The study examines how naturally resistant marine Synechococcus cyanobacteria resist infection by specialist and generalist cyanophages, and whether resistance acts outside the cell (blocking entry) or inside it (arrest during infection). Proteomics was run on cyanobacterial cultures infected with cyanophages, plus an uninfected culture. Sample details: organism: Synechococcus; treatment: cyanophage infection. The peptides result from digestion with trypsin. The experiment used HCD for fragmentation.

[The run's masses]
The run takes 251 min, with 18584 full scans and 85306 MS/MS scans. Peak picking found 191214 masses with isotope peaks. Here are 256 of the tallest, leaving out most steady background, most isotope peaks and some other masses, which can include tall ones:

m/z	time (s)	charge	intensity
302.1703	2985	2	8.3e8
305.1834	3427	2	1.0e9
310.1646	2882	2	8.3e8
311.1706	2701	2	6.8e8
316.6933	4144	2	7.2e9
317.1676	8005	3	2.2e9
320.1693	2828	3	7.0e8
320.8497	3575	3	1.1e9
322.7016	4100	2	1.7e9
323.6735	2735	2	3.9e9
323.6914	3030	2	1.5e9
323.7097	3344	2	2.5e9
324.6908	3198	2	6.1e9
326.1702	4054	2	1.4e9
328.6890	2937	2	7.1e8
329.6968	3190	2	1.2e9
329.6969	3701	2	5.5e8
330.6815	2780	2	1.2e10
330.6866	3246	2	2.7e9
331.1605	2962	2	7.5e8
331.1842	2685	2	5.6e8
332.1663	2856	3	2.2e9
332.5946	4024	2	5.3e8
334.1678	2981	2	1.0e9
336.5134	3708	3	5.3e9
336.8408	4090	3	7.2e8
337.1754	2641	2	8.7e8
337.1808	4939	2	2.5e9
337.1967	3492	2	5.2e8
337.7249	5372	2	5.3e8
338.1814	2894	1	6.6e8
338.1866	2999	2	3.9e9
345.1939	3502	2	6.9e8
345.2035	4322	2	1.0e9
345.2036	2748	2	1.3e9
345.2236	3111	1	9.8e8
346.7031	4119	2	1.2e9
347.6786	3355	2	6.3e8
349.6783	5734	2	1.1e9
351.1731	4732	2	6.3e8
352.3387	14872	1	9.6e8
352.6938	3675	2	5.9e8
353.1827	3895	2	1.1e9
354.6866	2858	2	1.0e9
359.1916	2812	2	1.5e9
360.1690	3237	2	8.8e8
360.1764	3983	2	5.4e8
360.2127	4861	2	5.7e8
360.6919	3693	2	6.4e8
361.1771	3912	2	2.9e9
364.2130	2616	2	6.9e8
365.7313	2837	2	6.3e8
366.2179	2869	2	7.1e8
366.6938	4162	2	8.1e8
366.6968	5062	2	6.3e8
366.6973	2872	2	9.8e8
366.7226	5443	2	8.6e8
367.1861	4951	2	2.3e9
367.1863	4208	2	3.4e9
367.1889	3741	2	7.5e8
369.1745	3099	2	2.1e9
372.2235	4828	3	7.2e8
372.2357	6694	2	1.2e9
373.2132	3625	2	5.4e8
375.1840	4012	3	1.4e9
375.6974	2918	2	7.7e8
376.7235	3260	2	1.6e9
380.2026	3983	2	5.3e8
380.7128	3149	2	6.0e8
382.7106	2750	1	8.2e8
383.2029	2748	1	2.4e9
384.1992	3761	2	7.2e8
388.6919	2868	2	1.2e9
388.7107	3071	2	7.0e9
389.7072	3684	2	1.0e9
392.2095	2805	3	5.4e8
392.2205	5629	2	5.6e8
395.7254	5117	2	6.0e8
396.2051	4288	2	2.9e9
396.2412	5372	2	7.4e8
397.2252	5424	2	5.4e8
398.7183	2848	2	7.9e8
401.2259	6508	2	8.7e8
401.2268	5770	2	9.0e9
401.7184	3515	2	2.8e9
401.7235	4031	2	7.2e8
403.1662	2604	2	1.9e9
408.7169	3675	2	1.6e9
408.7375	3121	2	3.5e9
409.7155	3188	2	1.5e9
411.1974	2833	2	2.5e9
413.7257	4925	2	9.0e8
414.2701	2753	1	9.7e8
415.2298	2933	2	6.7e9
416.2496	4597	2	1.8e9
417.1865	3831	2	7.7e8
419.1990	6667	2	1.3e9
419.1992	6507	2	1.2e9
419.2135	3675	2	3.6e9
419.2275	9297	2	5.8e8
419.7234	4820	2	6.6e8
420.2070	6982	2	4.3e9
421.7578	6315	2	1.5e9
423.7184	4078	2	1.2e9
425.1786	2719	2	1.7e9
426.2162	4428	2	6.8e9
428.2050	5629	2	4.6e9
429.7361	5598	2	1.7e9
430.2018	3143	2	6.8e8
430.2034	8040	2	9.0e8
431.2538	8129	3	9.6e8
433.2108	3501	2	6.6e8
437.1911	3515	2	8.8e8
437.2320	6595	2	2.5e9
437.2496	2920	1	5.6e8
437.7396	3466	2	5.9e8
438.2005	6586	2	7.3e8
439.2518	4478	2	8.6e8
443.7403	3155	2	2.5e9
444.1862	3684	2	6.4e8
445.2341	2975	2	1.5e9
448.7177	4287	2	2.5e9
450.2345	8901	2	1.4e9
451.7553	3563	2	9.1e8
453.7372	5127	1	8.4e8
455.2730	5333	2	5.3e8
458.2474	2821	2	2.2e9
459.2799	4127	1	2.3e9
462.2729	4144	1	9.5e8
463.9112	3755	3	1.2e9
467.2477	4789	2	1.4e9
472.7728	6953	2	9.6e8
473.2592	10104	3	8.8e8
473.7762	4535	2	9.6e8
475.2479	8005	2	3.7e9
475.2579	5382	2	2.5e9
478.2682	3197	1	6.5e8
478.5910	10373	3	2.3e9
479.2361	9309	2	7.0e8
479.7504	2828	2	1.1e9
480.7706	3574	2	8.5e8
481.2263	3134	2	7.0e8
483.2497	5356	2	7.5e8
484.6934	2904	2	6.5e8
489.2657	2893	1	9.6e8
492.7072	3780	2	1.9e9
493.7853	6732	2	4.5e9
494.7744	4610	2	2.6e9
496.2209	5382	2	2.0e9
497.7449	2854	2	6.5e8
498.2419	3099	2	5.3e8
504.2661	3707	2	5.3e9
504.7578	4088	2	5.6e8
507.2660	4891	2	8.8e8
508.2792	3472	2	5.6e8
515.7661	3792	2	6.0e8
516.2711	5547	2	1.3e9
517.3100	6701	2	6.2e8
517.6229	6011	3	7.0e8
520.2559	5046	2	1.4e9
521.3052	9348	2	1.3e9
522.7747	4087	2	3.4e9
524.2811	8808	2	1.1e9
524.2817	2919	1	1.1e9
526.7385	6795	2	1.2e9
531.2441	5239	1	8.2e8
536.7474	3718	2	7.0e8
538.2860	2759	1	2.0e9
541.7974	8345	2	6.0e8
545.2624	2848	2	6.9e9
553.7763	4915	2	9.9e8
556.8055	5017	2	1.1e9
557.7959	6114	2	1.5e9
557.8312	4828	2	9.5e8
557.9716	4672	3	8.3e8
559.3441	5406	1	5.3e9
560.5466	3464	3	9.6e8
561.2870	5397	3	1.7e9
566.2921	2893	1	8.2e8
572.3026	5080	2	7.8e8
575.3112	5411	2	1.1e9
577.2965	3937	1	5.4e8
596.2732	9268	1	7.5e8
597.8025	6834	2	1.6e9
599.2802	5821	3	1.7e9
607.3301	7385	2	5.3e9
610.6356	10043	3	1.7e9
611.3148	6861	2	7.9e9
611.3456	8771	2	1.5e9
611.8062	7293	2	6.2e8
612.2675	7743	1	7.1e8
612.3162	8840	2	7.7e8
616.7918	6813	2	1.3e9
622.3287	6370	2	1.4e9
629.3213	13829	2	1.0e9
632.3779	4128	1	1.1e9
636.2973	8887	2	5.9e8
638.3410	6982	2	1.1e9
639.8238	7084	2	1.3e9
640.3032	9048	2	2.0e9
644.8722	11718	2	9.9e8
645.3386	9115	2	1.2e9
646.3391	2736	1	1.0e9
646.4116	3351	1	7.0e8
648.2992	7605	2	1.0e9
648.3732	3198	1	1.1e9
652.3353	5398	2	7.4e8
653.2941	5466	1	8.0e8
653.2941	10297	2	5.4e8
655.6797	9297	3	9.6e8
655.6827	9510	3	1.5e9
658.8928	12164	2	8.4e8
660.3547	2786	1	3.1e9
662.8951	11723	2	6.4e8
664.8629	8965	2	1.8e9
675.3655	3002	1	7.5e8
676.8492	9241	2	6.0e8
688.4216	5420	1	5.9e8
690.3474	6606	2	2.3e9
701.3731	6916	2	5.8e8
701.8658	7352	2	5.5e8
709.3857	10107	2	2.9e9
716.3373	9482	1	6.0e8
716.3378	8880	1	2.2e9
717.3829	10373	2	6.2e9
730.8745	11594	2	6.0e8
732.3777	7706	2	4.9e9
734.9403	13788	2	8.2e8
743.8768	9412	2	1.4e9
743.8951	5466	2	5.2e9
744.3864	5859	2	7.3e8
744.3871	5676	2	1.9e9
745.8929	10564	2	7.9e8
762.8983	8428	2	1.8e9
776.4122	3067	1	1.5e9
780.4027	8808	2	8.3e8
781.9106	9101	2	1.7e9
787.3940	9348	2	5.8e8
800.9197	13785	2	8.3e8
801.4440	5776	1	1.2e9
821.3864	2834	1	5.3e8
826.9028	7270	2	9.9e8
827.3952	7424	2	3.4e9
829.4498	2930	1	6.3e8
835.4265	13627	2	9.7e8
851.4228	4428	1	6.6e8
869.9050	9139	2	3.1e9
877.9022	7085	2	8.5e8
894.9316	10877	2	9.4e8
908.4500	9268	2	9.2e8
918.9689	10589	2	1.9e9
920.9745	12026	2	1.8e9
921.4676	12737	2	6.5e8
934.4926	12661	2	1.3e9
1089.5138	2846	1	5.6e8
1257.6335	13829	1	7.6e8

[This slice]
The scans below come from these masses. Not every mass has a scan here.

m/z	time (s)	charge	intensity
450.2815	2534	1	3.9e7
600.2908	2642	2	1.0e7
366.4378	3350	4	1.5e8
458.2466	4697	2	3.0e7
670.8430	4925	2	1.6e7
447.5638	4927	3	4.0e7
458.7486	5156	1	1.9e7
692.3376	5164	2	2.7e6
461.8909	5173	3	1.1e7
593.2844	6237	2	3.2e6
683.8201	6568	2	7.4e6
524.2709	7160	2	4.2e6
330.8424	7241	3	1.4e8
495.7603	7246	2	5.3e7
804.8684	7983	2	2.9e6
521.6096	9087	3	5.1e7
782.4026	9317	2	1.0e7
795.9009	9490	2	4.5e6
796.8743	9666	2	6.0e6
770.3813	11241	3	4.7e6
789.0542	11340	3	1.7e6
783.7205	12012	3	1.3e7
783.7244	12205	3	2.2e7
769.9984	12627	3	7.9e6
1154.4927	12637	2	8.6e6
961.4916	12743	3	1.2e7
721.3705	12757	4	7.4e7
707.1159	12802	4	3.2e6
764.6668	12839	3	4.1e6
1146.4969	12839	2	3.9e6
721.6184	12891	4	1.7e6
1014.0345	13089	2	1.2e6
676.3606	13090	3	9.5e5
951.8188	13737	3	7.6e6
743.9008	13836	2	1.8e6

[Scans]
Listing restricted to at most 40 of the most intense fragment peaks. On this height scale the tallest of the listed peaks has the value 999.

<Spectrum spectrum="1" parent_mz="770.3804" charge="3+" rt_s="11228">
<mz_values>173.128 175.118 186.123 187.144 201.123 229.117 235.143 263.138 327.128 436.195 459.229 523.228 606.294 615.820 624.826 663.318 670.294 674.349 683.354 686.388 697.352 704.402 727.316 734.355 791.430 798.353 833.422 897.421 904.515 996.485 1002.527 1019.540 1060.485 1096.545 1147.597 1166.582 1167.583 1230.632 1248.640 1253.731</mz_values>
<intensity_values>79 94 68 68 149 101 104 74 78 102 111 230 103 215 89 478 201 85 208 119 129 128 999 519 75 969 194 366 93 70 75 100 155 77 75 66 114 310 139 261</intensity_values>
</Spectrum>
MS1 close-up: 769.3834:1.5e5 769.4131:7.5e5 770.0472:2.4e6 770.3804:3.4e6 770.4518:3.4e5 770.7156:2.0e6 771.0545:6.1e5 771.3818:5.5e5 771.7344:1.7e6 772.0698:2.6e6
Annotated peaks: 175.12 y1 | 436.20 y3 | 523.23 y4 | 670.29 y5 | 727.32 y6 | 798.35 y7 | 897.42 y8 | 1060.49 y9 | 229.12 b2 | 704.40 b6 | 791.43 b7 | 904.52 b8 | 1019.54 b9 | 1147.60 b11 | 1248.64 b12 | 624.83 b12^2 | 459.23 y4-CH4SO | 606.29 y5-CH4SO | 663.32 y6-CH4SO | 734.36 y7-CH4SO | 833.42 y8-CH4SO | 996.49 y9-CH4SO | 686.39 b6-H2O | 1230.63 b12-H2O | 615.82 b12-H2O^2 | 697.35 b13-H2O^2 | 201.12 a2 | 235.14 int(VY-CO) | 263.14 int(VY)
Proposed sequence: EVYKALSIDAGTYVAGFSNM(ox)R at M+1 (0.99)

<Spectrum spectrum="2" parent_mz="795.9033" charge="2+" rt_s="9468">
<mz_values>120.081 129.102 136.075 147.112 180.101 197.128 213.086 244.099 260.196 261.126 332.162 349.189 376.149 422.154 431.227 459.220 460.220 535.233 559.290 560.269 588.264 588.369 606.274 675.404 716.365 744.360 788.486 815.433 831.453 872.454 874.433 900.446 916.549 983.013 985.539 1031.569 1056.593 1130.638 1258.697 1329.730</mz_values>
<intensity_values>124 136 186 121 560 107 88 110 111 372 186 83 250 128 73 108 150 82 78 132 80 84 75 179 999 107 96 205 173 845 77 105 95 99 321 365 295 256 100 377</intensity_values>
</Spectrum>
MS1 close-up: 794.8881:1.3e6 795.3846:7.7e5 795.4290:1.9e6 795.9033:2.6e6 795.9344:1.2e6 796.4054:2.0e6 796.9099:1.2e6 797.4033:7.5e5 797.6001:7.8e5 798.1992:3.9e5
Annotated peaks: none
Proposed sequence: no reliable match

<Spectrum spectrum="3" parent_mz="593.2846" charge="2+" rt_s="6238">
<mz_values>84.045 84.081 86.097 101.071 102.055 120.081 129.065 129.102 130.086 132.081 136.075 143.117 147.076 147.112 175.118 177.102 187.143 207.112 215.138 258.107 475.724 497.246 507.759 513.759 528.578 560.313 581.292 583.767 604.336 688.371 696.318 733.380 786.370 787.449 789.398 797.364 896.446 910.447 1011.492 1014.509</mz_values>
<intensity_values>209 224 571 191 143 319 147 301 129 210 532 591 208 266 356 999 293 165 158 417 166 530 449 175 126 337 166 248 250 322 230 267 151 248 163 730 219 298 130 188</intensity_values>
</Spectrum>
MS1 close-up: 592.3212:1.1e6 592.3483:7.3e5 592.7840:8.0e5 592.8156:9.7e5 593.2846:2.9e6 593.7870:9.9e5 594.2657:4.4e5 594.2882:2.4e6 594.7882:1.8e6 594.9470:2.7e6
Annotated peaks: 147.11 y1 | 581.29 y5 | 696.32 y6 | 797.36 y7 | 910.45 y8 | 1011.49 y9 | 129.10 y1-H2O | 130.09 y1-NH3 | 497.25 y9-H2O^2 | 258.11 b3-H2O | 147.08 a2 | 84.05 immonium E-H2O | 84.08 immonium K-NH3 | 86.10 immonium L/I | 102.06 immonium E | 120.08 immonium F
Proposed sequence: SSTLTDEGFTK (0.99)

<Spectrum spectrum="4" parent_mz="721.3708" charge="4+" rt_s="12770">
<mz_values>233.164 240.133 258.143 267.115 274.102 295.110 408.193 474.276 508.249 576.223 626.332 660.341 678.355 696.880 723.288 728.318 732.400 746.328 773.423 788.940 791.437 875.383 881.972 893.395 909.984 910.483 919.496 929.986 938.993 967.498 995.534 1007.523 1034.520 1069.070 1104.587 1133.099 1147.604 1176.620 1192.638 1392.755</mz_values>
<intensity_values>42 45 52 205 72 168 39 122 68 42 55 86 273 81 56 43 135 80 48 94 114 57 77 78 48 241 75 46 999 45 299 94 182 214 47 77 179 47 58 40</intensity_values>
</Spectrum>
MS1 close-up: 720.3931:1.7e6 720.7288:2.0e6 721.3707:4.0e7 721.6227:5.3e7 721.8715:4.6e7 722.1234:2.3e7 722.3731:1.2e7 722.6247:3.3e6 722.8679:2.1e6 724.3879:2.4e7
Annotated peaks: 474.28 y4 | 660.34 y6 | 773.42 y7 | 1007.52 y9 | 1192.64 y10 | 1392.76 y12 | 696.88 y12^2 | 732.40 y13^2 | 788.94 y14^2 | 881.97 y16^2 | 910.48 y17^2 | 938.99 y18^2 | 626.33 y18^3 | 995.53 y19^2 | 1069.07 y20^2 | 1104.59 y21^2 | 1133.10 y22^2 | 1176.62 y23^2 | 258.14 b3 | 746.33 b9 | 893.40 b10 | 929.99 y18-H2O^2 | 240.13 b3-H2O | 728.32 b9-H2O | 875.38 b10-H2O | 274.10 int(SAD)
Proposed sequence: AVSADSSGAFIGGGELASLK(cam)SFIADGNKR (0.90)

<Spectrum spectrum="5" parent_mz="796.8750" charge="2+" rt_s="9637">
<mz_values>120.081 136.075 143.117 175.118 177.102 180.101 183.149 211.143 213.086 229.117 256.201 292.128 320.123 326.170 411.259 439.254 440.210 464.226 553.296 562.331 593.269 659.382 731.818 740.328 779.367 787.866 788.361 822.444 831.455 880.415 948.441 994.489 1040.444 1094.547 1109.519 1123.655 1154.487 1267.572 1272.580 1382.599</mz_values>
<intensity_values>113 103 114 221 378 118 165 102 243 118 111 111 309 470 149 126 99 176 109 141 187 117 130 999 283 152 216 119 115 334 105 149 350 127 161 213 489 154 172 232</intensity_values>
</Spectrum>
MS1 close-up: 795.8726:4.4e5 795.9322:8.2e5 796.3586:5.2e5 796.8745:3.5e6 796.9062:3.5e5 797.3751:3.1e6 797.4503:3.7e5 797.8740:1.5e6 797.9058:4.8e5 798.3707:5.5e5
Annotated peaks: 175.12 y1 | 464.23 y4 | 593.27 y5 | 779.37 y7 | 880.42 y8 | 1040.44 y9 | 1154.49 y10 | 1267.57 y11 | 1382.60 y12 | 740.33 y13^2 | 211.14 b2 | 326.17 b3 | 439.25 b4 | 553.30 b5 | 731.82 y13-NH3^2 | 183.15 a2 | 411.26 a4 | 787.87 p-H2O^2 | 788.36 p-NH3^2 | 213.09 int(PD) | 229.12 int(DL) | 440.21 int(PDLN)
Proposed sequence: LPDLNC(cam)TSVESAMR (0.99)

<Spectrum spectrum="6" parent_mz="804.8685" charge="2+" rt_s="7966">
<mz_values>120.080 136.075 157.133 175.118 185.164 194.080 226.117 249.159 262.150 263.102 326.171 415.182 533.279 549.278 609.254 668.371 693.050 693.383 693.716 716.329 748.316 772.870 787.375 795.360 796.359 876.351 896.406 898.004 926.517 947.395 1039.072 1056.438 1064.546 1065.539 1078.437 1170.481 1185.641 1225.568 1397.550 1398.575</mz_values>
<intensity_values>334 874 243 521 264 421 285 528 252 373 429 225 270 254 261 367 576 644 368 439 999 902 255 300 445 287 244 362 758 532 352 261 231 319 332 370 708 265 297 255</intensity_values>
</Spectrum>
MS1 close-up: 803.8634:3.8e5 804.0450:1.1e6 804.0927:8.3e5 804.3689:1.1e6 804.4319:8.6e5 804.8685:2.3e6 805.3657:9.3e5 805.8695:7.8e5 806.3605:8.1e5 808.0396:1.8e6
Against scan 5, the neutral mass is about 15.99 Da heavier. Shared peaks include scan 5's b3 and y1. Shifted by that mass: scan 5's y5 to 609.25, y7 to 795.36, y8 to 896.41, y9 to 1056.44, y10 to 1170.48.
Annotated peaks: 175.12 y1 | 609.25 y5 | 795.36 y7 | 896.41 y8 | 1056.44 y9 | 1170.48 y10 | 1398.58 y12 | 748.32 y13^2 | 326.17 b3 | 716.33 y13-CH4SO^2 | 772.87 p-CH4SO^2 | 796.36 p-NH3^2
Proposed sequence: LPDLNC(cam)TSVESAM(ox)R (0.99)

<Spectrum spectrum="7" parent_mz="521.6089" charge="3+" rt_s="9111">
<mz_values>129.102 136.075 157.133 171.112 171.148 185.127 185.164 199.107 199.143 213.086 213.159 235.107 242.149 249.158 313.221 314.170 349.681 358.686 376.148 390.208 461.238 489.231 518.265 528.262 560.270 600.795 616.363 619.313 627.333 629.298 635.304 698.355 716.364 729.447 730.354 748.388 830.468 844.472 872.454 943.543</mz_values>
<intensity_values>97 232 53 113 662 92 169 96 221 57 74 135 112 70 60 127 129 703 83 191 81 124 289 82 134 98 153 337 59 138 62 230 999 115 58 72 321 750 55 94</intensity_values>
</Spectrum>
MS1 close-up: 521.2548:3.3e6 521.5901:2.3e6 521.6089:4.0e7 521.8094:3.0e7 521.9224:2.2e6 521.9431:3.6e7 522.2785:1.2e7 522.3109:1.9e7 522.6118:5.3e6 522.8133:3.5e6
Annotated peaks: 390.21 y4 | 518.27 y5 | 619.31 y6 | 716.36 y7 | 358.69 y7^2 | 872.45 y9 | 748.39 b7 | 698.36 y7-H2O | 349.68 y7-H2O^2 | 213.09 b2-H2O | 376.15 b3-H2O | 489.23 b4-H2O | 560.27 b5-H2O | 157.13 int(IA-CO) | 171.11 int(LG) | 185.13 int(IA) | 199.11 int(PT) | 242.15 int(ALG) | 136.08 immonium Y
Proposed sequence: ETYIALGVPTQSAGR (0.90)

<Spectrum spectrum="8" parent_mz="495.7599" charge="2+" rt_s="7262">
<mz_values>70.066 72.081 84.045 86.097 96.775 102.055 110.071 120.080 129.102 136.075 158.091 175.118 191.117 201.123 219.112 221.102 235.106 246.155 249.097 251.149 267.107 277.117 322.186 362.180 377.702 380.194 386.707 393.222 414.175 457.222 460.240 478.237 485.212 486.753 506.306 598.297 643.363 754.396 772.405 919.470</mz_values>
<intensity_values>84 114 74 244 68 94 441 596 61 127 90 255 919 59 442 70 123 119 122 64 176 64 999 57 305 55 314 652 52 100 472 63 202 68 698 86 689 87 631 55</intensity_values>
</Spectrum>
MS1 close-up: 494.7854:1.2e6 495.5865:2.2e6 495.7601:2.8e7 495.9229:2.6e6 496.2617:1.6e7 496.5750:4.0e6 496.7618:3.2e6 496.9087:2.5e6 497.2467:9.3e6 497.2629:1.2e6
Annotated peaks: 175.12 y1 | 246.16 y2 | 393.22 y3 | 506.31 y4 | 643.36 y5 | 322.19 y5^2 | 772.41 y6 | 386.71 y6^2 | 919.47 y7 | 460.24 y7^2 | 219.11 b2 | 485.21 b4 | 598.30 b5 | 158.09 y1-NH3 | 754.40 y6-H2O | 377.70 y6-H2O^2 | 191.12 a2 | 486.75 p-H2O^2 | 249.10 int(EH-H2O) | 251.15 int(HI) | 267.11 int(EH) | 277.12 int(FE) | 362.18 int(EHI-H2O) | 380.19 int(EHI) | 414.18 int(FEH) | 84.05 immonium E-H2O | 86.10 immonium L/I | 102.06 immonium E | 110.07 immonium H | 120.08 immonium F
Proposed sequence: AFEHIFAR (0.99)

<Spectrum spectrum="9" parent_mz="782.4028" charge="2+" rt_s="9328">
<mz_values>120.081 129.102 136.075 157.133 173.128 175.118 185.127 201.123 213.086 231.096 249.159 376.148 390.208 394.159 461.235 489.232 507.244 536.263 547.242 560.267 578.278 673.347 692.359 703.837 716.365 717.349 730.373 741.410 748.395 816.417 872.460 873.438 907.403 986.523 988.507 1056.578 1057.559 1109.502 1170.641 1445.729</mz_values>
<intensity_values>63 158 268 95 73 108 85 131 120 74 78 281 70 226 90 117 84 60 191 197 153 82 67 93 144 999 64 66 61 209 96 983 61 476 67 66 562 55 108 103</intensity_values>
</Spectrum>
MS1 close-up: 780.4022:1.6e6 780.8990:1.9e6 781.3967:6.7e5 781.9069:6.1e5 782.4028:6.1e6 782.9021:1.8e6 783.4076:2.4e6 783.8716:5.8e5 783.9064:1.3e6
Relative to scan 7, this peptide measures about 0.99 Da heavier. Shared peaks include that scan's y4. Moved by the same mass: scan 7's y7 to 717.35, y9 to 873.44.
Annotated peaks: 175.12 y1 | 390.21 y4 | 717.35 y7 | 816.42 y8 | 873.44 y9 | 986.52 y10 | 1057.56 y11 | 1170.64 y12 | 231.10 b2 | 394.16 b3 | 507.24 b4 | 578.28 b5 | 213.09 b2-H2O | 376.15 b3-H2O | 489.23 b4-H2O | 560.27 b5-H2O | 673.35 b6-H2O | 730.37 b7-H2O | 157.13 int(IA-CO) | 185.13 int(IA) | 136.08 immonium Y
Proposed sequence: ETYIALGVPTQ(deam)SAGR (0.95)

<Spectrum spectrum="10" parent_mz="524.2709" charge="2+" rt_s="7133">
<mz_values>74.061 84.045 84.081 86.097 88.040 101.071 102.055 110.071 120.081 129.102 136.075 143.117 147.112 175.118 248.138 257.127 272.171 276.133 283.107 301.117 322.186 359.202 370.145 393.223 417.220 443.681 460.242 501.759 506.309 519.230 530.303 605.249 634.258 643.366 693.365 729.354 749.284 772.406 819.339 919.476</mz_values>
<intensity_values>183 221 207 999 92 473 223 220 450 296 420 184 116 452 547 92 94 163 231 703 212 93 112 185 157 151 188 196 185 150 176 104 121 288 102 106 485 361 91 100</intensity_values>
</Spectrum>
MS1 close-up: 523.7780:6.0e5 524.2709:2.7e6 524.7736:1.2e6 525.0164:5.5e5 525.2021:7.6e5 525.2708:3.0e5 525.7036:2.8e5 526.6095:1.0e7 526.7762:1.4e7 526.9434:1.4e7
Compared with scan 8, the neutral mass is about 57.02 Da heavier. The peaks in common include scan 8's y1, y3, y4, y5, y5^2, y6, y7 and y7^2. Shifted by that mass: that scan's b2 to 276.13.
Annotated peaks: 175.12 y1 | 393.22 y3 | 506.31 y4 | 643.37 y5 | 322.19 y5^2 | 772.41 y6 | 919.48 y7 | 460.24 y7^2 | 276.13 b2 | 101.07 a1 | 248.14 a2 | 84.05 immonium E-H2O | 86.10 immonium L/I | 102.06 immonium E | 110.07 immonium H | 120.08 immonium F
Proposed sequence: (cam)-AFEHIFAR (0.80); else none of these (0.20)

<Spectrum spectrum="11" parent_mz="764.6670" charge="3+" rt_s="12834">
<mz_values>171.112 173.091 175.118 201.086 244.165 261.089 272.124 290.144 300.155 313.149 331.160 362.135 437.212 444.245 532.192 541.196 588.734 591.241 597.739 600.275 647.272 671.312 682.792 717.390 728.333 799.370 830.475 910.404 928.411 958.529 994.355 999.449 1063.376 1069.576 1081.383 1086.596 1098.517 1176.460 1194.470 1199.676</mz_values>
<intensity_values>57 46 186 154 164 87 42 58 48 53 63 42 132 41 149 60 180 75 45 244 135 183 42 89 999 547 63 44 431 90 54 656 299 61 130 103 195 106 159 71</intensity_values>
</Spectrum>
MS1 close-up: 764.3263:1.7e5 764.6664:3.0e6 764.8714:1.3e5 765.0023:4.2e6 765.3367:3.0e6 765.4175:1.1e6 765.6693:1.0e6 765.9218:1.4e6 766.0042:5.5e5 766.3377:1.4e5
Annotated peaks: 175.12 y1 | 290.14 y2 | 437.21 y3 | 600.28 y4 | 671.31 y5 | 728.33 y6 | 799.37 y7 | 928.41 y8 | 999.45 y9 | 1098.52 y10 | 1081.38 b10 | 1194.47 b11 | 910.40 y8-H2O | 1063.38 b10-H2O | 1176.46 b11-H2O | 171.11 int(VA) | 173.09 int(AE-CO) | 201.09 int(AE) | 272.12 int(AEA) | 300.16 int(VAE) | 313.15 int(TTQ-H2O) | 331.16 int(TTQ)
Proposed sequence: M(ox)ETTQGDC(cam)AALVAEAGAYFDR (0.99)

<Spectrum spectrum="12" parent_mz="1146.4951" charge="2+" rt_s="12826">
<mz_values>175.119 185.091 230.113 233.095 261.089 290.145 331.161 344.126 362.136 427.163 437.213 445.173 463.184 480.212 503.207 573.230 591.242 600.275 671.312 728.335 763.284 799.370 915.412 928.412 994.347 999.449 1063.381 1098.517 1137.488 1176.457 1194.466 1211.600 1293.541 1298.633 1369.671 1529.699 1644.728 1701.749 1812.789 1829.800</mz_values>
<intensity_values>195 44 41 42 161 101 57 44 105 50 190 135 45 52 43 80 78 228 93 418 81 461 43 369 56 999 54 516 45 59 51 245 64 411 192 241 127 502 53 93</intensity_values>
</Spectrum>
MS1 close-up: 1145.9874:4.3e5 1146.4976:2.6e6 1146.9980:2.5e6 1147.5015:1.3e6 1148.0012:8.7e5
Same neutral mass as scan 11, at another charge and at about the same time. Shared peaks include scan 11's y3, y4, y5, y6, y7, y8, y9 and y10.
Annotated peaks: 175.12 y1 | 290.15 y2 | 437.21 y3 | 600.28 y4 | 671.31 y5 | 728.34 y6 | 799.37 y7 | 928.41 y8 | 999.45 y9 | 1098.52 y10 | 1211.60 y11 | 1194.47 b11 | 1293.54 b12 | 1063.38 b10-H2O | 1176.46 b11-H2O | 1137.49 p-H2O^2 | 230.11 int(TQ) | 331.16 int(TTQ)
Proposed sequence: M(ox)ETTQGDC(cam)AALVAEAGAYFDR (0.99)

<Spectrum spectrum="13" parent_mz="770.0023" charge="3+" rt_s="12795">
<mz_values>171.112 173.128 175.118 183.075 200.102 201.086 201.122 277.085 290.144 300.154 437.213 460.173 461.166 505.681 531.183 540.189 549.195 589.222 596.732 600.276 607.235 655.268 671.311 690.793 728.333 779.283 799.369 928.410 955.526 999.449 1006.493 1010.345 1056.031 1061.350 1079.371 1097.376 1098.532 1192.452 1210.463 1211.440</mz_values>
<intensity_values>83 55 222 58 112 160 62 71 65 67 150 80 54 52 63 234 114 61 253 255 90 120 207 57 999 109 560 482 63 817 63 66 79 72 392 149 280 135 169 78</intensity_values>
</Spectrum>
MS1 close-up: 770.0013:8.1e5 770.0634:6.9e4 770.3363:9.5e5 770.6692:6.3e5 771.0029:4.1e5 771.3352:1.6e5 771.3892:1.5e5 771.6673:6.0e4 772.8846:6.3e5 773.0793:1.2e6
Relative to scan 11, the neutral mass is about 16.01 Da heavier. Recurring here: scan 11's y2, y3, y4, y5, y6, y7, y8 and y9. Shifted by that mass: scan 11's b10 to 1097.38, b11 to 1210.46.
Annotated peaks: 175.12 y1 | 290.14 y2 | 437.21 y3 | 600.28 y4 | 671.31 y5 | 728.33 y6 | 799.37 y7 | 928.41 y8 | 999.45 y9 | 1097.38 b10 | 1210.46 b11 | 1079.37 b10-H2O | 1192.45 b11-H2O | 171.11 int(VA) | 183.08 int(AE-H2O) | 200.10 int(AGA) | 201.09 int(AE) | 300.15 int(VAE)
Proposed sequence: M(diox)ETTQGDC(cam)AALVAEAGAYFDR (0.85); else none of these (0.15)

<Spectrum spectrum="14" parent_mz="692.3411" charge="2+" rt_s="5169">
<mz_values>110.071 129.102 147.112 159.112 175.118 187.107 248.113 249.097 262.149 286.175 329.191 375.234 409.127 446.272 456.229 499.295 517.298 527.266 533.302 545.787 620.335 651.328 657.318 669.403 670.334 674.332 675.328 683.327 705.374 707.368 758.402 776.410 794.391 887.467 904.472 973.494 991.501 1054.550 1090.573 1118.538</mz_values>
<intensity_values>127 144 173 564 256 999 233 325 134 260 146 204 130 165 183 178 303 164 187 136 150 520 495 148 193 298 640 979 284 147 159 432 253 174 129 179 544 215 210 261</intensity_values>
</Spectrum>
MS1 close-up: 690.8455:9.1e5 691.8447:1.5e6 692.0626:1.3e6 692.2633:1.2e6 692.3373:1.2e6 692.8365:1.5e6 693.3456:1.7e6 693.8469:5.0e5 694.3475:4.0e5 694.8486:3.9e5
Annotated peaks: 175.12 y1 | 329.19 y3 | 499.30 y5 | 669.40 y7 | 887.47 y9 | 1118.54 y11 | 248.11 b2-H2O | 249.10 b2-NH3 | 409.13 b3-NH3 | 683.33 p-H2O^2 | 110.07 immonium H
Proposed sequence: QHC(cam)AAM(ox)GIGIGPR (0.90)

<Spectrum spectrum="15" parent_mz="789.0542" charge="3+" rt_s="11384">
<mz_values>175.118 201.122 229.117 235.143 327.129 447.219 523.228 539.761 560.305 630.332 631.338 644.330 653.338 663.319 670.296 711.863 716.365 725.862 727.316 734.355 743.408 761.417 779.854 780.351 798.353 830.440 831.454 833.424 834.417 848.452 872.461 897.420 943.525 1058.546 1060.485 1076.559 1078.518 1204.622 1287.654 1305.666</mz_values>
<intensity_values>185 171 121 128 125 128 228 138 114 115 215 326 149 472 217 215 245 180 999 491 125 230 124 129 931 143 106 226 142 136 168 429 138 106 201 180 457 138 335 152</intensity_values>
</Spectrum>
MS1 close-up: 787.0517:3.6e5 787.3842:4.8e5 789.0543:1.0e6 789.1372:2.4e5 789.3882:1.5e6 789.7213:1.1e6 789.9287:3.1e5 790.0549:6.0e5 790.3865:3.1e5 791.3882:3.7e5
Annotated peaks: 175.12 y1 | 523.23 y4 | 670.30 y5 | 727.32 y6 | 798.35 y7 | 897.42 y8 | 1060.49 y9 | 229.12 b2 | 761.42 b6 | 848.45 b7 | 1076.56 b9 | 1204.62 b11 | 1305.67 b12 | 653.34 b12^2 | 663.32 y6-CH4SO | 734.36 y7-CH4SO | 780.35 y7-H2O | 833.42 y8-CH4SO | 743.41 b6-H2O | 830.44 b7-H2O | 943.53 b8-H2O | 1058.55 b9-H2O | 1287.65 b12-H2O | 644.33 b12-H2O^2 | 725.86 b13-H2O^2 | 201.12 a2
Proposed sequence: EVYK(cam)ALSIDAGTYVAGFSNM(ox)R (0.70); else none of these (0.30)

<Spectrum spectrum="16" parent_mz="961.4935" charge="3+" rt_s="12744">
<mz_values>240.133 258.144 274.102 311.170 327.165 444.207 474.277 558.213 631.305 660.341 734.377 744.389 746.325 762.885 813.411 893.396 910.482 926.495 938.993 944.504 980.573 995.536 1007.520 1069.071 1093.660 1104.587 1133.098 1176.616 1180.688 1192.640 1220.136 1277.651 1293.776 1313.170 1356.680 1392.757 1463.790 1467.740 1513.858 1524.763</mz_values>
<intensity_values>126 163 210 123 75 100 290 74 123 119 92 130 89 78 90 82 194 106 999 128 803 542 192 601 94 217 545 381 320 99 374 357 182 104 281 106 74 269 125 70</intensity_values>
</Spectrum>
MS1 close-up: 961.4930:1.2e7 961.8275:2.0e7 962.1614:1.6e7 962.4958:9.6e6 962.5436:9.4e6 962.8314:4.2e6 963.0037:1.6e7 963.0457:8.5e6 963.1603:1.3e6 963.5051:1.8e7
The same neutral mass as scan 4, in a different charge state and at about the same time. Shared peaks include that scan's y12, y17^2, y18^2, y19^2, y20^2, y21^2, y22^2 and y23^2.
Annotated peaks: 474.28 y4 | 660.34 y6 | 1007.52 y9 | 1192.64 y10 | 1392.76 y12 | 1463.79 y13 | 910.48 y17^2 | 938.99 y18^2 | 995.54 y19^2 | 1069.07 y20^2 | 1104.59 y21^2 | 1133.10 y22^2 | 1176.62 y23^2 | 1220.14 y24^2 | 1277.65 y25^2 | 1313.17 y26^2 | 1356.68 y27^2 | 258.14 b3 | 444.21 b5 | 746.33 b9 | 893.40 b10 | 240.13 b3-H2O | 311.17 b4-H2O | 274.10 int(SAD)
Proposed sequence: AVSADSSGAFIGGGELASLK(cam)SFIADGNKR (0.90)

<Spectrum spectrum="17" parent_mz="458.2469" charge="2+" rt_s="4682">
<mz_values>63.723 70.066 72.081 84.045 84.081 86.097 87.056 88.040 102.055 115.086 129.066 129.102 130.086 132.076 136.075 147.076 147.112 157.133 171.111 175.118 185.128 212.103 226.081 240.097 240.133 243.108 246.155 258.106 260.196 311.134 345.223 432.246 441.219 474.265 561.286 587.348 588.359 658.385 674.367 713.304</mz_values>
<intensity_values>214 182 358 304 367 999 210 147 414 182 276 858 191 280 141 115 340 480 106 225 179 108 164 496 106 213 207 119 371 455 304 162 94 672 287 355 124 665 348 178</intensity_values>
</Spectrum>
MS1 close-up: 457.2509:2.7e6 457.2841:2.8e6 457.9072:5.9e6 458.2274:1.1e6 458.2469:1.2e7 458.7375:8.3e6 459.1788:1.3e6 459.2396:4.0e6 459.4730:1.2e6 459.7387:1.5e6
Annotated peaks: 175.12 y1 | 246.16 y2 | 345.22 y3 | 474.27 y4 | 587.35 y5 | 658.39 y6 | 258.11 b2 | 240.10 b2-H2O | 311.13 b3-H2O | 102.06 a1 | 157.13 int(AL-CO) | 171.11 int(VA) | 185.13 int(AL) | 72.08 immonium V | 84.05 immonium E-H2O | 86.10 immonium L/I
Proposed sequence: EQALEVAR (0.99)

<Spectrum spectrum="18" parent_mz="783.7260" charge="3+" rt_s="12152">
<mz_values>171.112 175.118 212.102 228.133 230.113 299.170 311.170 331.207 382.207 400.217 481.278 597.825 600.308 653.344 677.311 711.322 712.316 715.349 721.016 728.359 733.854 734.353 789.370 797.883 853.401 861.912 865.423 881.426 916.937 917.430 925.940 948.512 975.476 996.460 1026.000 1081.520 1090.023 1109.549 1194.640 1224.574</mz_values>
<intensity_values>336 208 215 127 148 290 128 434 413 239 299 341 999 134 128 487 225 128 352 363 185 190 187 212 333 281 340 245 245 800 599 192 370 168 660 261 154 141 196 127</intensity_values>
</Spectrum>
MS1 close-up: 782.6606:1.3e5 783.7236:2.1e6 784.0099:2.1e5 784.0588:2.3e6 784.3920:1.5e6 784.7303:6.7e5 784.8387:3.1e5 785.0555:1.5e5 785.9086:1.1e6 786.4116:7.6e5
Annotated peaks: 175.12 y1 | 711.32 y6 | 881.43 y8 | 653.34 b12^2
Proposed sequence: EVYK(cam)ALSIDAGTYVAGFSNMR (0.20); else (cam)-EVYKALSIDAGTYVAGFSNMR (0.05); else none of these (0.75)

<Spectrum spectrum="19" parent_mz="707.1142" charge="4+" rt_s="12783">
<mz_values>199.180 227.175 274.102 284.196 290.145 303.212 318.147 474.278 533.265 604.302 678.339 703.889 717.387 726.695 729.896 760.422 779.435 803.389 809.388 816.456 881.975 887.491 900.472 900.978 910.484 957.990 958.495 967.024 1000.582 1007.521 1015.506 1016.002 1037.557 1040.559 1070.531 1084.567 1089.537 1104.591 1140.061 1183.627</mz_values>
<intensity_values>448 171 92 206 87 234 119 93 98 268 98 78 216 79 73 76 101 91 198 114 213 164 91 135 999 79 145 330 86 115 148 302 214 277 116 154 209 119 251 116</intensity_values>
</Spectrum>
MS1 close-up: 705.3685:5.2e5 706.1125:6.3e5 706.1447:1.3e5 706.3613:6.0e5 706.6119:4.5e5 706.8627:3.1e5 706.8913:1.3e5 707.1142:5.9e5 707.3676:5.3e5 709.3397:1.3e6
Compared with scan 4, the neutral mass is about 57.03 Da lighter. The peaks in common include scan 4's y4 and y9. Shifted by that mass, divided by the ion's charge: that scan's y13^2 to 703.89, y14^2 to 760.42, y17^2 to 881.98, y18^2 to 910.48, y19^2 to 967.02.
Annotated peaks: 303.21 y2 | 474.28 y4 | 1007.52 y9 | 703.89 y13^2 | 760.42 y14^2 | 881.98 y17^2 | 910.48 y18^2 | 967.02 y19^2 | 1040.56 y20^2 | 1104.59 y22^2 | 274.10 int(SAD)
Proposed sequence: AVSADSSGAFIGGGELASLKSFIADGNKR (0.90)

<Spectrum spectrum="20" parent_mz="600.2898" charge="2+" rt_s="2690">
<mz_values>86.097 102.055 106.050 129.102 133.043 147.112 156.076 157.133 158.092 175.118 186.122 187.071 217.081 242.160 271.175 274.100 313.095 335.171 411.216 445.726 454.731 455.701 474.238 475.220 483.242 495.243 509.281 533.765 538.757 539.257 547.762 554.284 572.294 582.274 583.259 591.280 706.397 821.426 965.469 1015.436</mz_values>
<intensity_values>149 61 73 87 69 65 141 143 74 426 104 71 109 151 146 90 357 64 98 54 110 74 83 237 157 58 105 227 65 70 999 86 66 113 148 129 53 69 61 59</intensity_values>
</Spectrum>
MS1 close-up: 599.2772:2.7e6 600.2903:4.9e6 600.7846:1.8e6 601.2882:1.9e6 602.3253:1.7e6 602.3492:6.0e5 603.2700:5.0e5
Annotated peaks: 106.05 y1 | 1015.44 y9 | 706.40 b6 | 821.43 b7 | 411.22 b7^2 | 454.73 b8^2 | 965.47 b9 | 483.24 b9^2 | 547.76 b10^2 | 217.08 y2-H2O | 274.10 y3-H2O | 445.73 b8-H2O^2 | 474.24 b9-H2O^2 | 538.76 b10-H2O^2 | 539.26 b10-NH3^2 | 157.13 a2 | 591.28 p-H2O^2 | 187.07 int(AD) | 86.10 immonium L/I | 102.06 immonium E
Proposed sequence: ALK(cam)QHADSGES (0.20); else ALKQH(cam)ADSGES (0.20); else none of these (0.60)

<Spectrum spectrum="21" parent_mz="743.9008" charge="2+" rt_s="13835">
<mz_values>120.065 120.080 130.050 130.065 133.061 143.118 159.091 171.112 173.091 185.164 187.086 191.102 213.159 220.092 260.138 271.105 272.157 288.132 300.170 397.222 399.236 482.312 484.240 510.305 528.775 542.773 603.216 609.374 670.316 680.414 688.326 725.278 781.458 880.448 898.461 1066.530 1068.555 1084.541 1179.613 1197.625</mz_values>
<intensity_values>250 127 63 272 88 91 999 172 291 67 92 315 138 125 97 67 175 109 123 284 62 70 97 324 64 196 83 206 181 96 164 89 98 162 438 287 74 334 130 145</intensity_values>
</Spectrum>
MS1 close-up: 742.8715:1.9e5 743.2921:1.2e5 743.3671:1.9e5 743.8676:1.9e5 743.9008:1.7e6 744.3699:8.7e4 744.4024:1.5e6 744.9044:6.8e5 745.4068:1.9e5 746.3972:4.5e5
Annotated peaks: 120.07 y1 | 191.10 y2 | 288.13 b2 | 688.33 b6 | 898.46 b8 | 1084.54 b9 | 1197.63 b10 | 173.09 y2-H2O | 272.16 y3-H2O | 781.46 y7-H2O | 670.32 b6-H2O | 880.45 b8-H2O | 1066.53 b9-H2O | 1179.61 b10-H2O | 260.14 a2 | 143.12 int(VA-CO) | 171.11 int(VA) | 185.16 int(LV-CO) | 213.16 int(LV) | 300.17 int(LW) | 397.22 int(PLW) | 399.24 int(WLV) | 510.31 int(LPLW) | 609.37 int(PLWLV) | 680.41 int(PLWLVA) | 159.09 immonium W
Proposed sequence: WTEGTLPLWLVAT (0.99)

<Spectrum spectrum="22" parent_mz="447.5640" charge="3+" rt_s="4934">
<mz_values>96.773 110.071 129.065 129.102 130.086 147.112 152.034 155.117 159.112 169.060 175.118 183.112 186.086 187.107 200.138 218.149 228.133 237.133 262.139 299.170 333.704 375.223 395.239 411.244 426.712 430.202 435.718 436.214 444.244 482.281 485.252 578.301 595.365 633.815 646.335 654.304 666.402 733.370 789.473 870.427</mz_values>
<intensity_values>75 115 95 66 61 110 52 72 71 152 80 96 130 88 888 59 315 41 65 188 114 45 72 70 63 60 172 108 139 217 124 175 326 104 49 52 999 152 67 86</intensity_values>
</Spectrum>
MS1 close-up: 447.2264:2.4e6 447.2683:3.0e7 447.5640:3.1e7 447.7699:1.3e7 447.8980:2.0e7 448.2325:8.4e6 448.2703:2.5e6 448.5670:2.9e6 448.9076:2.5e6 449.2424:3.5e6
Annotated peaks: 147.11 y1 | 262.14 y2 | 375.22 y3 | 646.34 y6 | 733.37 y7 | 870.43 y8 | 435.72 y8^2 | 485.25 y9^2 | 578.30 y11^2 | 186.09 b2 | 129.10 y1-H2O | 130.09 y1-NH3 | 426.71 y8-H2O^2 | 633.82 y12-NH3^2 | 169.06 b2-NH3 | 110.07 immonium H
Proposed sequence: GQSVVHSAAELDK (0.99)

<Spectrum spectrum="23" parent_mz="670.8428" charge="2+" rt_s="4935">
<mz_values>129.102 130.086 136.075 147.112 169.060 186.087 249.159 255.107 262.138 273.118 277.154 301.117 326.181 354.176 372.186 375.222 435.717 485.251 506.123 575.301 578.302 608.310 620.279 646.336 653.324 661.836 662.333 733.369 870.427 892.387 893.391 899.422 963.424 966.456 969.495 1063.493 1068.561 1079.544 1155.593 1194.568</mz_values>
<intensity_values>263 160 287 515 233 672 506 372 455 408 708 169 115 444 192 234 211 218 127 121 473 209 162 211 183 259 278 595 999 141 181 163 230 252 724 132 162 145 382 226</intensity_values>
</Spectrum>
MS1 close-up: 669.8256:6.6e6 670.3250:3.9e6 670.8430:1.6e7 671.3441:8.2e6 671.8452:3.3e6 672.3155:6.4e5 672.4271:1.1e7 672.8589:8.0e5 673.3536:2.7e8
The same neutral mass as scan 22, in a different charge state and at about the same time. Shared peaks include that scan's y2, y3, y6, y7, y8, y8^2, y9^2 and y11^2.
Annotated peaks: 147.11 y1 | 262.14 y2 | 375.22 y3 | 575.30 y5 | 646.34 y6 | 733.37 y7 | 870.43 y8 | 435.72 y8^2 | 969.50 y9 | 485.25 y9^2 | 1068.56 y10 | 1155.59 y11 | 578.30 y11^2 | 186.09 b2 | 273.12 b3 | 372.19 b4 | 608.31 b6 | 966.46 b10 | 1079.54 b11 | 1194.57 b12 | 129.10 y1-H2O | 130.09 y1-NH3 | 169.06 b2-NH3 | 255.11 b3-H2O | 354.18 b4-H2O | 661.84 p-H2O^2 | 662.33 p-NH3^2
Proposed sequence: GQSVVHSAAELDK (0.99)

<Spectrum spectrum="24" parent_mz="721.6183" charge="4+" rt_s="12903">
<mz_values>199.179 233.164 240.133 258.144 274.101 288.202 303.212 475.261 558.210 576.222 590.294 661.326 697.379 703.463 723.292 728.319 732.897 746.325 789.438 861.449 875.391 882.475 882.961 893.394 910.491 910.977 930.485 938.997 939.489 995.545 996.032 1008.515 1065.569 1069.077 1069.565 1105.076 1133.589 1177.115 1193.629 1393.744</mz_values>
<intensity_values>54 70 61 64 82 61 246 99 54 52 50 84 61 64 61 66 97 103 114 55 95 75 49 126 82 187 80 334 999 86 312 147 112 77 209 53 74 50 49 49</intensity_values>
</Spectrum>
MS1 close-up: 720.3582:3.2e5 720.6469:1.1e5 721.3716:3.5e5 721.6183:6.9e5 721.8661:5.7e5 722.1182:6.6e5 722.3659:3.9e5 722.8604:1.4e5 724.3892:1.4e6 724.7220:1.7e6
Annotated peaks: 475.26 y3 | 1193.63 y10 | 1393.74 y12 | 697.38 y12^2 | 732.90 y13^2 | 789.44 y14^2 | 882.48 y16^2 | 910.98 y17^2 | 939.49 y18^2 | 996.03 y19^2 | 1069.57 y20^2 | 1105.08 y21^2 | 1133.59 y22^2 | 1177.12 y23^2 | 258.14 b3 | 746.33 b9 | 893.39 b10 | 930.49 y18-H2O^2 | 240.13 b3-H2O | 728.32 b9-H2O | 875.39 b10-H2O | 274.10 int(SAD)
Proposed sequence: AVSADSSGAFIGGGELASLKSFIADGNK(cm)R (0.45); else AVSADSSGAFIGGGELASLK(cm)SFIADGNKR (0.25); else none of these (0.30)

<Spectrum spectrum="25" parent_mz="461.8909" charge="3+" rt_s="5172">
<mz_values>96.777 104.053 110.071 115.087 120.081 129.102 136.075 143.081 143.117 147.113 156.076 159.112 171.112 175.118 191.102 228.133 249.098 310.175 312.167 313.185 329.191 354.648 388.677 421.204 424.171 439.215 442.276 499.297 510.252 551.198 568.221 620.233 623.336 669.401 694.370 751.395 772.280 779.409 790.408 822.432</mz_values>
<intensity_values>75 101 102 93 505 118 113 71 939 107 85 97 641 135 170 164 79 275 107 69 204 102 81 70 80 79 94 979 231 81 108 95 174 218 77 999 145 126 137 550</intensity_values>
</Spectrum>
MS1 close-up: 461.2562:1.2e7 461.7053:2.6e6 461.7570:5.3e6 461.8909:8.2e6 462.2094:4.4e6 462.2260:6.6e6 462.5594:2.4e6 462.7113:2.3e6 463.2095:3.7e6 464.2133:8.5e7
Same neutral mass as scan 14, in a different charge state and at about the same time. Shared peaks include that scan's y1, y3, y5 and y7.
Annotated peaks: 175.12 y1 | 329.19 y3 | 442.28 y4 | 499.30 y5 | 669.40 y7 | 249.10 b4^2 | 568.22 b5 | 772.28 b7 | 312.17 y3-NH3 | 551.20 b5-NH3 | 228.13 int(GIG) | 104.05 immonium M | 110.07 immonium H
Proposed sequence: QHC(cam)AAM(ox)GIGIGPR (0.99)

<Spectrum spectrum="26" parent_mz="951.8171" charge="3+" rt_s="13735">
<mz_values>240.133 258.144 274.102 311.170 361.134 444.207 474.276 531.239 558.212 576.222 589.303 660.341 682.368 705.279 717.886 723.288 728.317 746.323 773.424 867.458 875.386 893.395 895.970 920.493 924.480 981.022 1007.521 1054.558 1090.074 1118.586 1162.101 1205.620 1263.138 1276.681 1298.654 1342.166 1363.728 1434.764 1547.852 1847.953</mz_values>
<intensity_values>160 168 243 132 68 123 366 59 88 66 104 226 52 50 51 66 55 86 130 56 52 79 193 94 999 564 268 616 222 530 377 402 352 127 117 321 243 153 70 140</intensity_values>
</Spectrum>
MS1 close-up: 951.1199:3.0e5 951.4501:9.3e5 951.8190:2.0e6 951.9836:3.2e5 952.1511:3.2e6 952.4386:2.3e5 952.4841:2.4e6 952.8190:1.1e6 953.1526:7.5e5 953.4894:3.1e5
Against scan 19, the neutral mass is about 28.00 Da heavier. Recurring here: that scan's y4 and y9. Moved by the same mass, divided by the ion's charge: that scan's y13^2 to 717.89, y17^2 to 895.97, y18^2 to 924.48, y19^2 to 981.02, y20^2 to 1054.56.
Annotated peaks: 474.28 y4 | 589.30 y5 | 660.34 y6 | 773.42 y7 | 920.49 y8 | 1007.52 y9 | 1363.73 y12 | 682.37 y12^2 | 1434.76 y13 | 717.89 y13^2 | 1547.85 y14 | 867.46 y16^2 | 895.97 y17^2 | 1847.95 y18 | 924.48 y18^2 | 981.02 y19^2 | 1054.56 y20^2 | 1090.07 y21^2 | 1118.59 y22^2 | 1162.10 y23^2 | 1205.62 y24^2 | 1263.14 y25^2 | 1298.65 y26^2 | 1342.17 y27^2 | 258.14 b3 | 444.21 b5 | 531.24 b6 | 746.32 b9 | 893.40 b10 | 240.13 b3-H2O | 311.17 b4-H2O | 728.32 b9-H2O | 875.39 b10-H2O | 274.10 int(SAD) | 361.13 int(SADS)
Proposed sequence: AVSADSSGAFIGGGELASLK(fo)SFIADGNKR (0.80); else AVSADSSGAFIGGGELAS(fo)LKSFIADGNKR (0.10)

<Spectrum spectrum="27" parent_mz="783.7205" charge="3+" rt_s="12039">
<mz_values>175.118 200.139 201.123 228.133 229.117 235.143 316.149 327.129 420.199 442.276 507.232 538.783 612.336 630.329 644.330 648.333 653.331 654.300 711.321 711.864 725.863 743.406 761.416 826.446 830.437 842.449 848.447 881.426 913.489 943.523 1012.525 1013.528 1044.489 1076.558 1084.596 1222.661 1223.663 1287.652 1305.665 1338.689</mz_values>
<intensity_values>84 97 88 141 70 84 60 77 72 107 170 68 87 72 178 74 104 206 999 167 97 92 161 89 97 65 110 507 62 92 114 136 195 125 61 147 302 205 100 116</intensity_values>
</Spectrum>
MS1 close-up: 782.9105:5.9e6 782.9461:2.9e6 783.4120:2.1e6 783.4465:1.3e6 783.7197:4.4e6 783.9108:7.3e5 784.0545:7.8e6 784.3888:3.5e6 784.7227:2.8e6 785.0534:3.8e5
Annotated peaks: 175.12 y1 | 420.20 y3 | 507.23 y4 | 654.30 y5 | 711.32 y6 | 881.43 y8 | 1044.49 y9 | 229.12 b2 | 648.33 b5 | 761.42 b6 | 848.45 b7 | 1076.56 b9 | 538.78 b9^2 | 1305.67 b12 | 653.33 b12^2 | 743.41 b6-H2O | 830.44 b7-H2O | 943.52 b8-H2O | 1287.65 b12-H2O | 644.33 b12-H2O^2 | 725.86 b13-H2O^2 | 201.12 a2 | 228.13 int(VAG) | 316.15 int(SID)
Proposed sequence: EVYK(cam)ALSIDAGTYVAGFSNMR (0.65); else none of these (0.35)

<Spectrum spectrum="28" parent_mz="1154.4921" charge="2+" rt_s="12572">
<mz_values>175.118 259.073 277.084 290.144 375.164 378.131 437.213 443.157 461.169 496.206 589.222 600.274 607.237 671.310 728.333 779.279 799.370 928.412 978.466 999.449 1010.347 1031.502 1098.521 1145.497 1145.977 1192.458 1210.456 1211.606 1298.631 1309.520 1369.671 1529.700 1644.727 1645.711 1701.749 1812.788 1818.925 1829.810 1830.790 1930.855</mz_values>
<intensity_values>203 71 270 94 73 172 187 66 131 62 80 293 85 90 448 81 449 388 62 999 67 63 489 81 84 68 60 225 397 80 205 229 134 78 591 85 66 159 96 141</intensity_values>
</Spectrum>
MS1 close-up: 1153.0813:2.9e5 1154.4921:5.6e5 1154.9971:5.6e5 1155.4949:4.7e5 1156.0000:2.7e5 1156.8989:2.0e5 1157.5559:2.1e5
The same neutral mass as scan 13, at another charge, but 4 min earlier. Recurring here: scan 13's y2, y3, y4, y5, y6, y7, y8 and y9.
Annotated peaks: 175.12 y1 | 290.14 y2 | 437.21 y3 | 600.27 y4 | 671.31 y5 | 728.33 y6 | 799.37 y7 | 928.41 y8 | 999.45 y9 | 1098.52 y10 | 1211.61 y11 | 1210.46 b11 | 1192.46 b11-H2O | 1145.50 p-H2O^2 | 1145.98 p-NH3^2
Proposed sequence: M(diox)ETTQGDC(cam)AALVAEAGAYFDR (0.80); else none of these (0.20)

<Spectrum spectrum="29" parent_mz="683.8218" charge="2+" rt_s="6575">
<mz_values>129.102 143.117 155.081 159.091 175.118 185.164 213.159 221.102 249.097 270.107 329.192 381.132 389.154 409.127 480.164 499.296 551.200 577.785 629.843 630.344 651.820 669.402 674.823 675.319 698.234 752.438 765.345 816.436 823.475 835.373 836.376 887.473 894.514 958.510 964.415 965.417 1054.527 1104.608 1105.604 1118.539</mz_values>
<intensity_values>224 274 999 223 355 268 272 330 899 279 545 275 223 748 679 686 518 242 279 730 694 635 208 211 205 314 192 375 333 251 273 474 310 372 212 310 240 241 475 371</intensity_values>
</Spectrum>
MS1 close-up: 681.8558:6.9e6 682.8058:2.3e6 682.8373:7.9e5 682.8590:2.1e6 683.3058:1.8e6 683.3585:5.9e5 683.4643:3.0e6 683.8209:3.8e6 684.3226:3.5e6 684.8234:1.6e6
Relative to scan 25, the neutral mass is about 17.02 Da lighter. Shared peaks include scan 25's y1, y3, y5 and y7. Moved by the same mass: that scan's b5 to 551.20.
Annotated peaks: 175.12 y1 | 329.19 y3 | 499.30 y5 | 669.40 y7 | 816.44 y8 | 887.47 y9 | 958.51 y10 | 1118.54 y11 | 249.10 b2 | 409.13 b3 | 480.16 b4 | 551.20 b5 | 698.23 b6 | 752.44 y8-CH4SO | 823.48 y9-CH4SO | 894.51 y10-CH4SO | 221.10 a2 | 381.13 a3 | 651.82 p-CH4SO^2 | 155.08 int(GP)
Proposed sequence: (pyro)-QHC(cam)AAM(ox)GIGIGPR (0.99)

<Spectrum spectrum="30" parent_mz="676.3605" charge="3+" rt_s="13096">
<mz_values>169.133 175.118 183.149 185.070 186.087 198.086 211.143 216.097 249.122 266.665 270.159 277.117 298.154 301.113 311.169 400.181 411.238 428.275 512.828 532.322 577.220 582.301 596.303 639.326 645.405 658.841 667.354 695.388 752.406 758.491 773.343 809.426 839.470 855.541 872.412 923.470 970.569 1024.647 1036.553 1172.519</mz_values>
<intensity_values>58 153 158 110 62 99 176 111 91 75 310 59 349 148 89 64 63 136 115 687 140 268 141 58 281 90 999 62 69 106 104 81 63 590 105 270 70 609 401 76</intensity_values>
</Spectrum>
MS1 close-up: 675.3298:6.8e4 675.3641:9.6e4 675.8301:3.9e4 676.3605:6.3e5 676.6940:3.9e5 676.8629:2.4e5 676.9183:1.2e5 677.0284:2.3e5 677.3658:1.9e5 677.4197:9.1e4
Annotated peaks: 175.12 y1 | 532.32 y4 | 266.67 y4^2 | 645.41 y5 | 758.49 y6 | 855.54 y7 | 428.28 y7^2 | 277.12 b2 | 577.22 b5 | 773.34 b7 | 872.41 b8 | 1172.52 b11 | 249.12 a2 | 301.11 int(N(deam)GQ) | 400.18 int(VADN) | 596.30 int(PVVADN)
Proposed sequence: FEN(deam)GQPVVADNPIIPFIR (0.95); else FENGQ(deam)PVVADNPIIPFIR (0.05)

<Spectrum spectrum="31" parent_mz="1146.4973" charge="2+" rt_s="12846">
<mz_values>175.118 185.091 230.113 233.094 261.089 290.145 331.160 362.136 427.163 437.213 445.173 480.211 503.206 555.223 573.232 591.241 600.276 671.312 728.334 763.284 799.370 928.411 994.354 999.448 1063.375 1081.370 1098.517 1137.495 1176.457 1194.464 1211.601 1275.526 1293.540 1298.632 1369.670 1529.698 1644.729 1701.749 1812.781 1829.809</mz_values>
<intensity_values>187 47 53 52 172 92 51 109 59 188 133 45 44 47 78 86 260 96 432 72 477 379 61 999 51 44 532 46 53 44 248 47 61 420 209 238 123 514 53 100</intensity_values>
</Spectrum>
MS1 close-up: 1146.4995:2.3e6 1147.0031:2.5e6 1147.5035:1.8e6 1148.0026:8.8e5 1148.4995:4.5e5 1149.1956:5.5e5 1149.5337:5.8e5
The same neutral mass as scan 11, in a different charge state and at about the same time. Shared peaks include scan 11's y3, y4, y5, y6, y7, y8, y9 and y10.
Annotated peaks: 175.12 y1 | 290.15 y2 | 437.21 y3 | 600.28 y4 | 671.31 y5 | 728.33 y6 | 799.37 y7 | 928.41 y8 | 999.45 y9 | 1098.52 y10 | 1211.60 y11 | 1194.46 b11 | 1293.54 b12 | 1063.38 b10-H2O | 1176.46 b11-H2O | 1275.53 b12-H2O | 1137.50 p-H2O^2 | 230.11 int(TQ) | 331.16 int(TTQ)
Proposed sequence: M(ox)ETTQGDC(cam)AALVAEAGAYFDR (0.99)

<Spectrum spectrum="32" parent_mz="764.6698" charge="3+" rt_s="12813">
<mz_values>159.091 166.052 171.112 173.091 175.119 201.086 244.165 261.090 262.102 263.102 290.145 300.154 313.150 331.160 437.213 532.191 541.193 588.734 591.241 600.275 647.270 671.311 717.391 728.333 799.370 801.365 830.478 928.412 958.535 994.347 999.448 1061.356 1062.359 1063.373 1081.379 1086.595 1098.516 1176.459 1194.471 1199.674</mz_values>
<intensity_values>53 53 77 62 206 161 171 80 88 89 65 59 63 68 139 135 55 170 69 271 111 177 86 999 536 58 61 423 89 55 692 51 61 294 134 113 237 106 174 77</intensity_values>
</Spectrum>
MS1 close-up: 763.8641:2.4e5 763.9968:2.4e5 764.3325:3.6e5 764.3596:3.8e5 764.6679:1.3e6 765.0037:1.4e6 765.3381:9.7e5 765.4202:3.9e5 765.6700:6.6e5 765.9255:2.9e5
The same neutral mass as scan 31, in a different charge state. Recurring here: scan 31's y3, y4, y5, y6, y7, y8, y9 and y10.
Annotated peaks: 175.12 y1 | 290.15 y2 | 437.21 y3 | 600.28 y4 | 671.31 y5 | 728.33 y6 | 799.37 y7 | 928.41 y8 | 999.45 y9 | 1098.52 y10 | 1081.38 b10 | 1194.47 b11 | 1063.37 b10-H2O | 1176.46 b11-H2O | 171.11 int(VA) | 173.09 int(AE-CO) | 201.09 int(AE) | 263.10 int(FD) | 300.15 int(VAE) | 313.15 int(TTQ-H2O) | 331.16 int(TTQ)
Proposed sequence: M(ox)ETTQGDC(cam)AALVAEAGAYFDR (0.99)

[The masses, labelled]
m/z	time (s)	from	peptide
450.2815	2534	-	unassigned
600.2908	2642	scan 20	ALK(cam)QHADSGES (only a guess)
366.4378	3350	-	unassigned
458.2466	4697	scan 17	EQALEVAR
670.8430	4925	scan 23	GQSVVHSAAELDK
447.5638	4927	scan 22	GQSVVHSAAELDK
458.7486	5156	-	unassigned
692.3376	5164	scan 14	QHC(cam)AAM(ox)GIGIGPR
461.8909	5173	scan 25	QHC(cam)AAM(ox)GIGIGPR
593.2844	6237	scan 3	SSTLTDEGFTK
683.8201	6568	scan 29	(pyro)-QHC(cam)AAM(ox)GIGIGPR
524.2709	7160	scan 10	(cam)-AFEHIFAR (uncertain)
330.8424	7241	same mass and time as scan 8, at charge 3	AFEHIFAR
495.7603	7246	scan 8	AFEHIFAR
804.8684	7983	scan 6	LPDLNC(cam)TSVESAM(ox)R
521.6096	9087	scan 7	ETYIALGVPTQSAGR
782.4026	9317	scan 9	ETYIALGVPTQ(deam)SAGR
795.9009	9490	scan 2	unassigned
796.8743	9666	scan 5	LPDLNC(cam)TSVESAMR
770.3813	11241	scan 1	EVYKALSIDAGTYVAGFSNM(ox)R at M+1
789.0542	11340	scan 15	EVYK(cam)ALSIDAGTYVAGFSNM(ox)R (uncertain)
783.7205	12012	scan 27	EVYK(cam)ALSIDAGTYVAGFSNMR (uncertain)
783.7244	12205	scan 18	EVYK(cam)ALSIDAGTYVAGFSNMR (only a guess)
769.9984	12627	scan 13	M(diox)ETTQGDC(cam)AALVAEAGAYFDR
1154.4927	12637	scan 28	M(diox)ETTQGDC(cam)AALVAEAGAYFDR (uncertain)
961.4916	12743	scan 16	AVSADSSGAFIGGGELASLK(cam)SFIADGNKR
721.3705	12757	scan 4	AVSADSSGAFIGGGELASLK(cam)SFIADGNKR
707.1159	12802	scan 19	AVSADSSGAFIGGGELASLKSFIADGNKR
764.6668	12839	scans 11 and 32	M(ox)ETTQGDC(cam)AALVAEAGAYFDR
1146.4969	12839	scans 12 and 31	M(ox)ETTQGDC(cam)AALVAEAGAYFDR
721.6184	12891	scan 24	AVSADSSGAFIGGGELASLKSFIADGNK(cm)R (only a guess)
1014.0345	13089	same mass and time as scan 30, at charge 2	FEN(deam)GQPVVADNPIIPFIR (site uncertain)
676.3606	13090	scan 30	FEN(deam)GQPVVADNPIIPFIR (site uncertain)
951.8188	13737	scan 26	AVSADSSGAFIGGGELASLK(fo)SFIADGNKR (site uncertain)
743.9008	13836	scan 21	WTEGTLPLWLVAT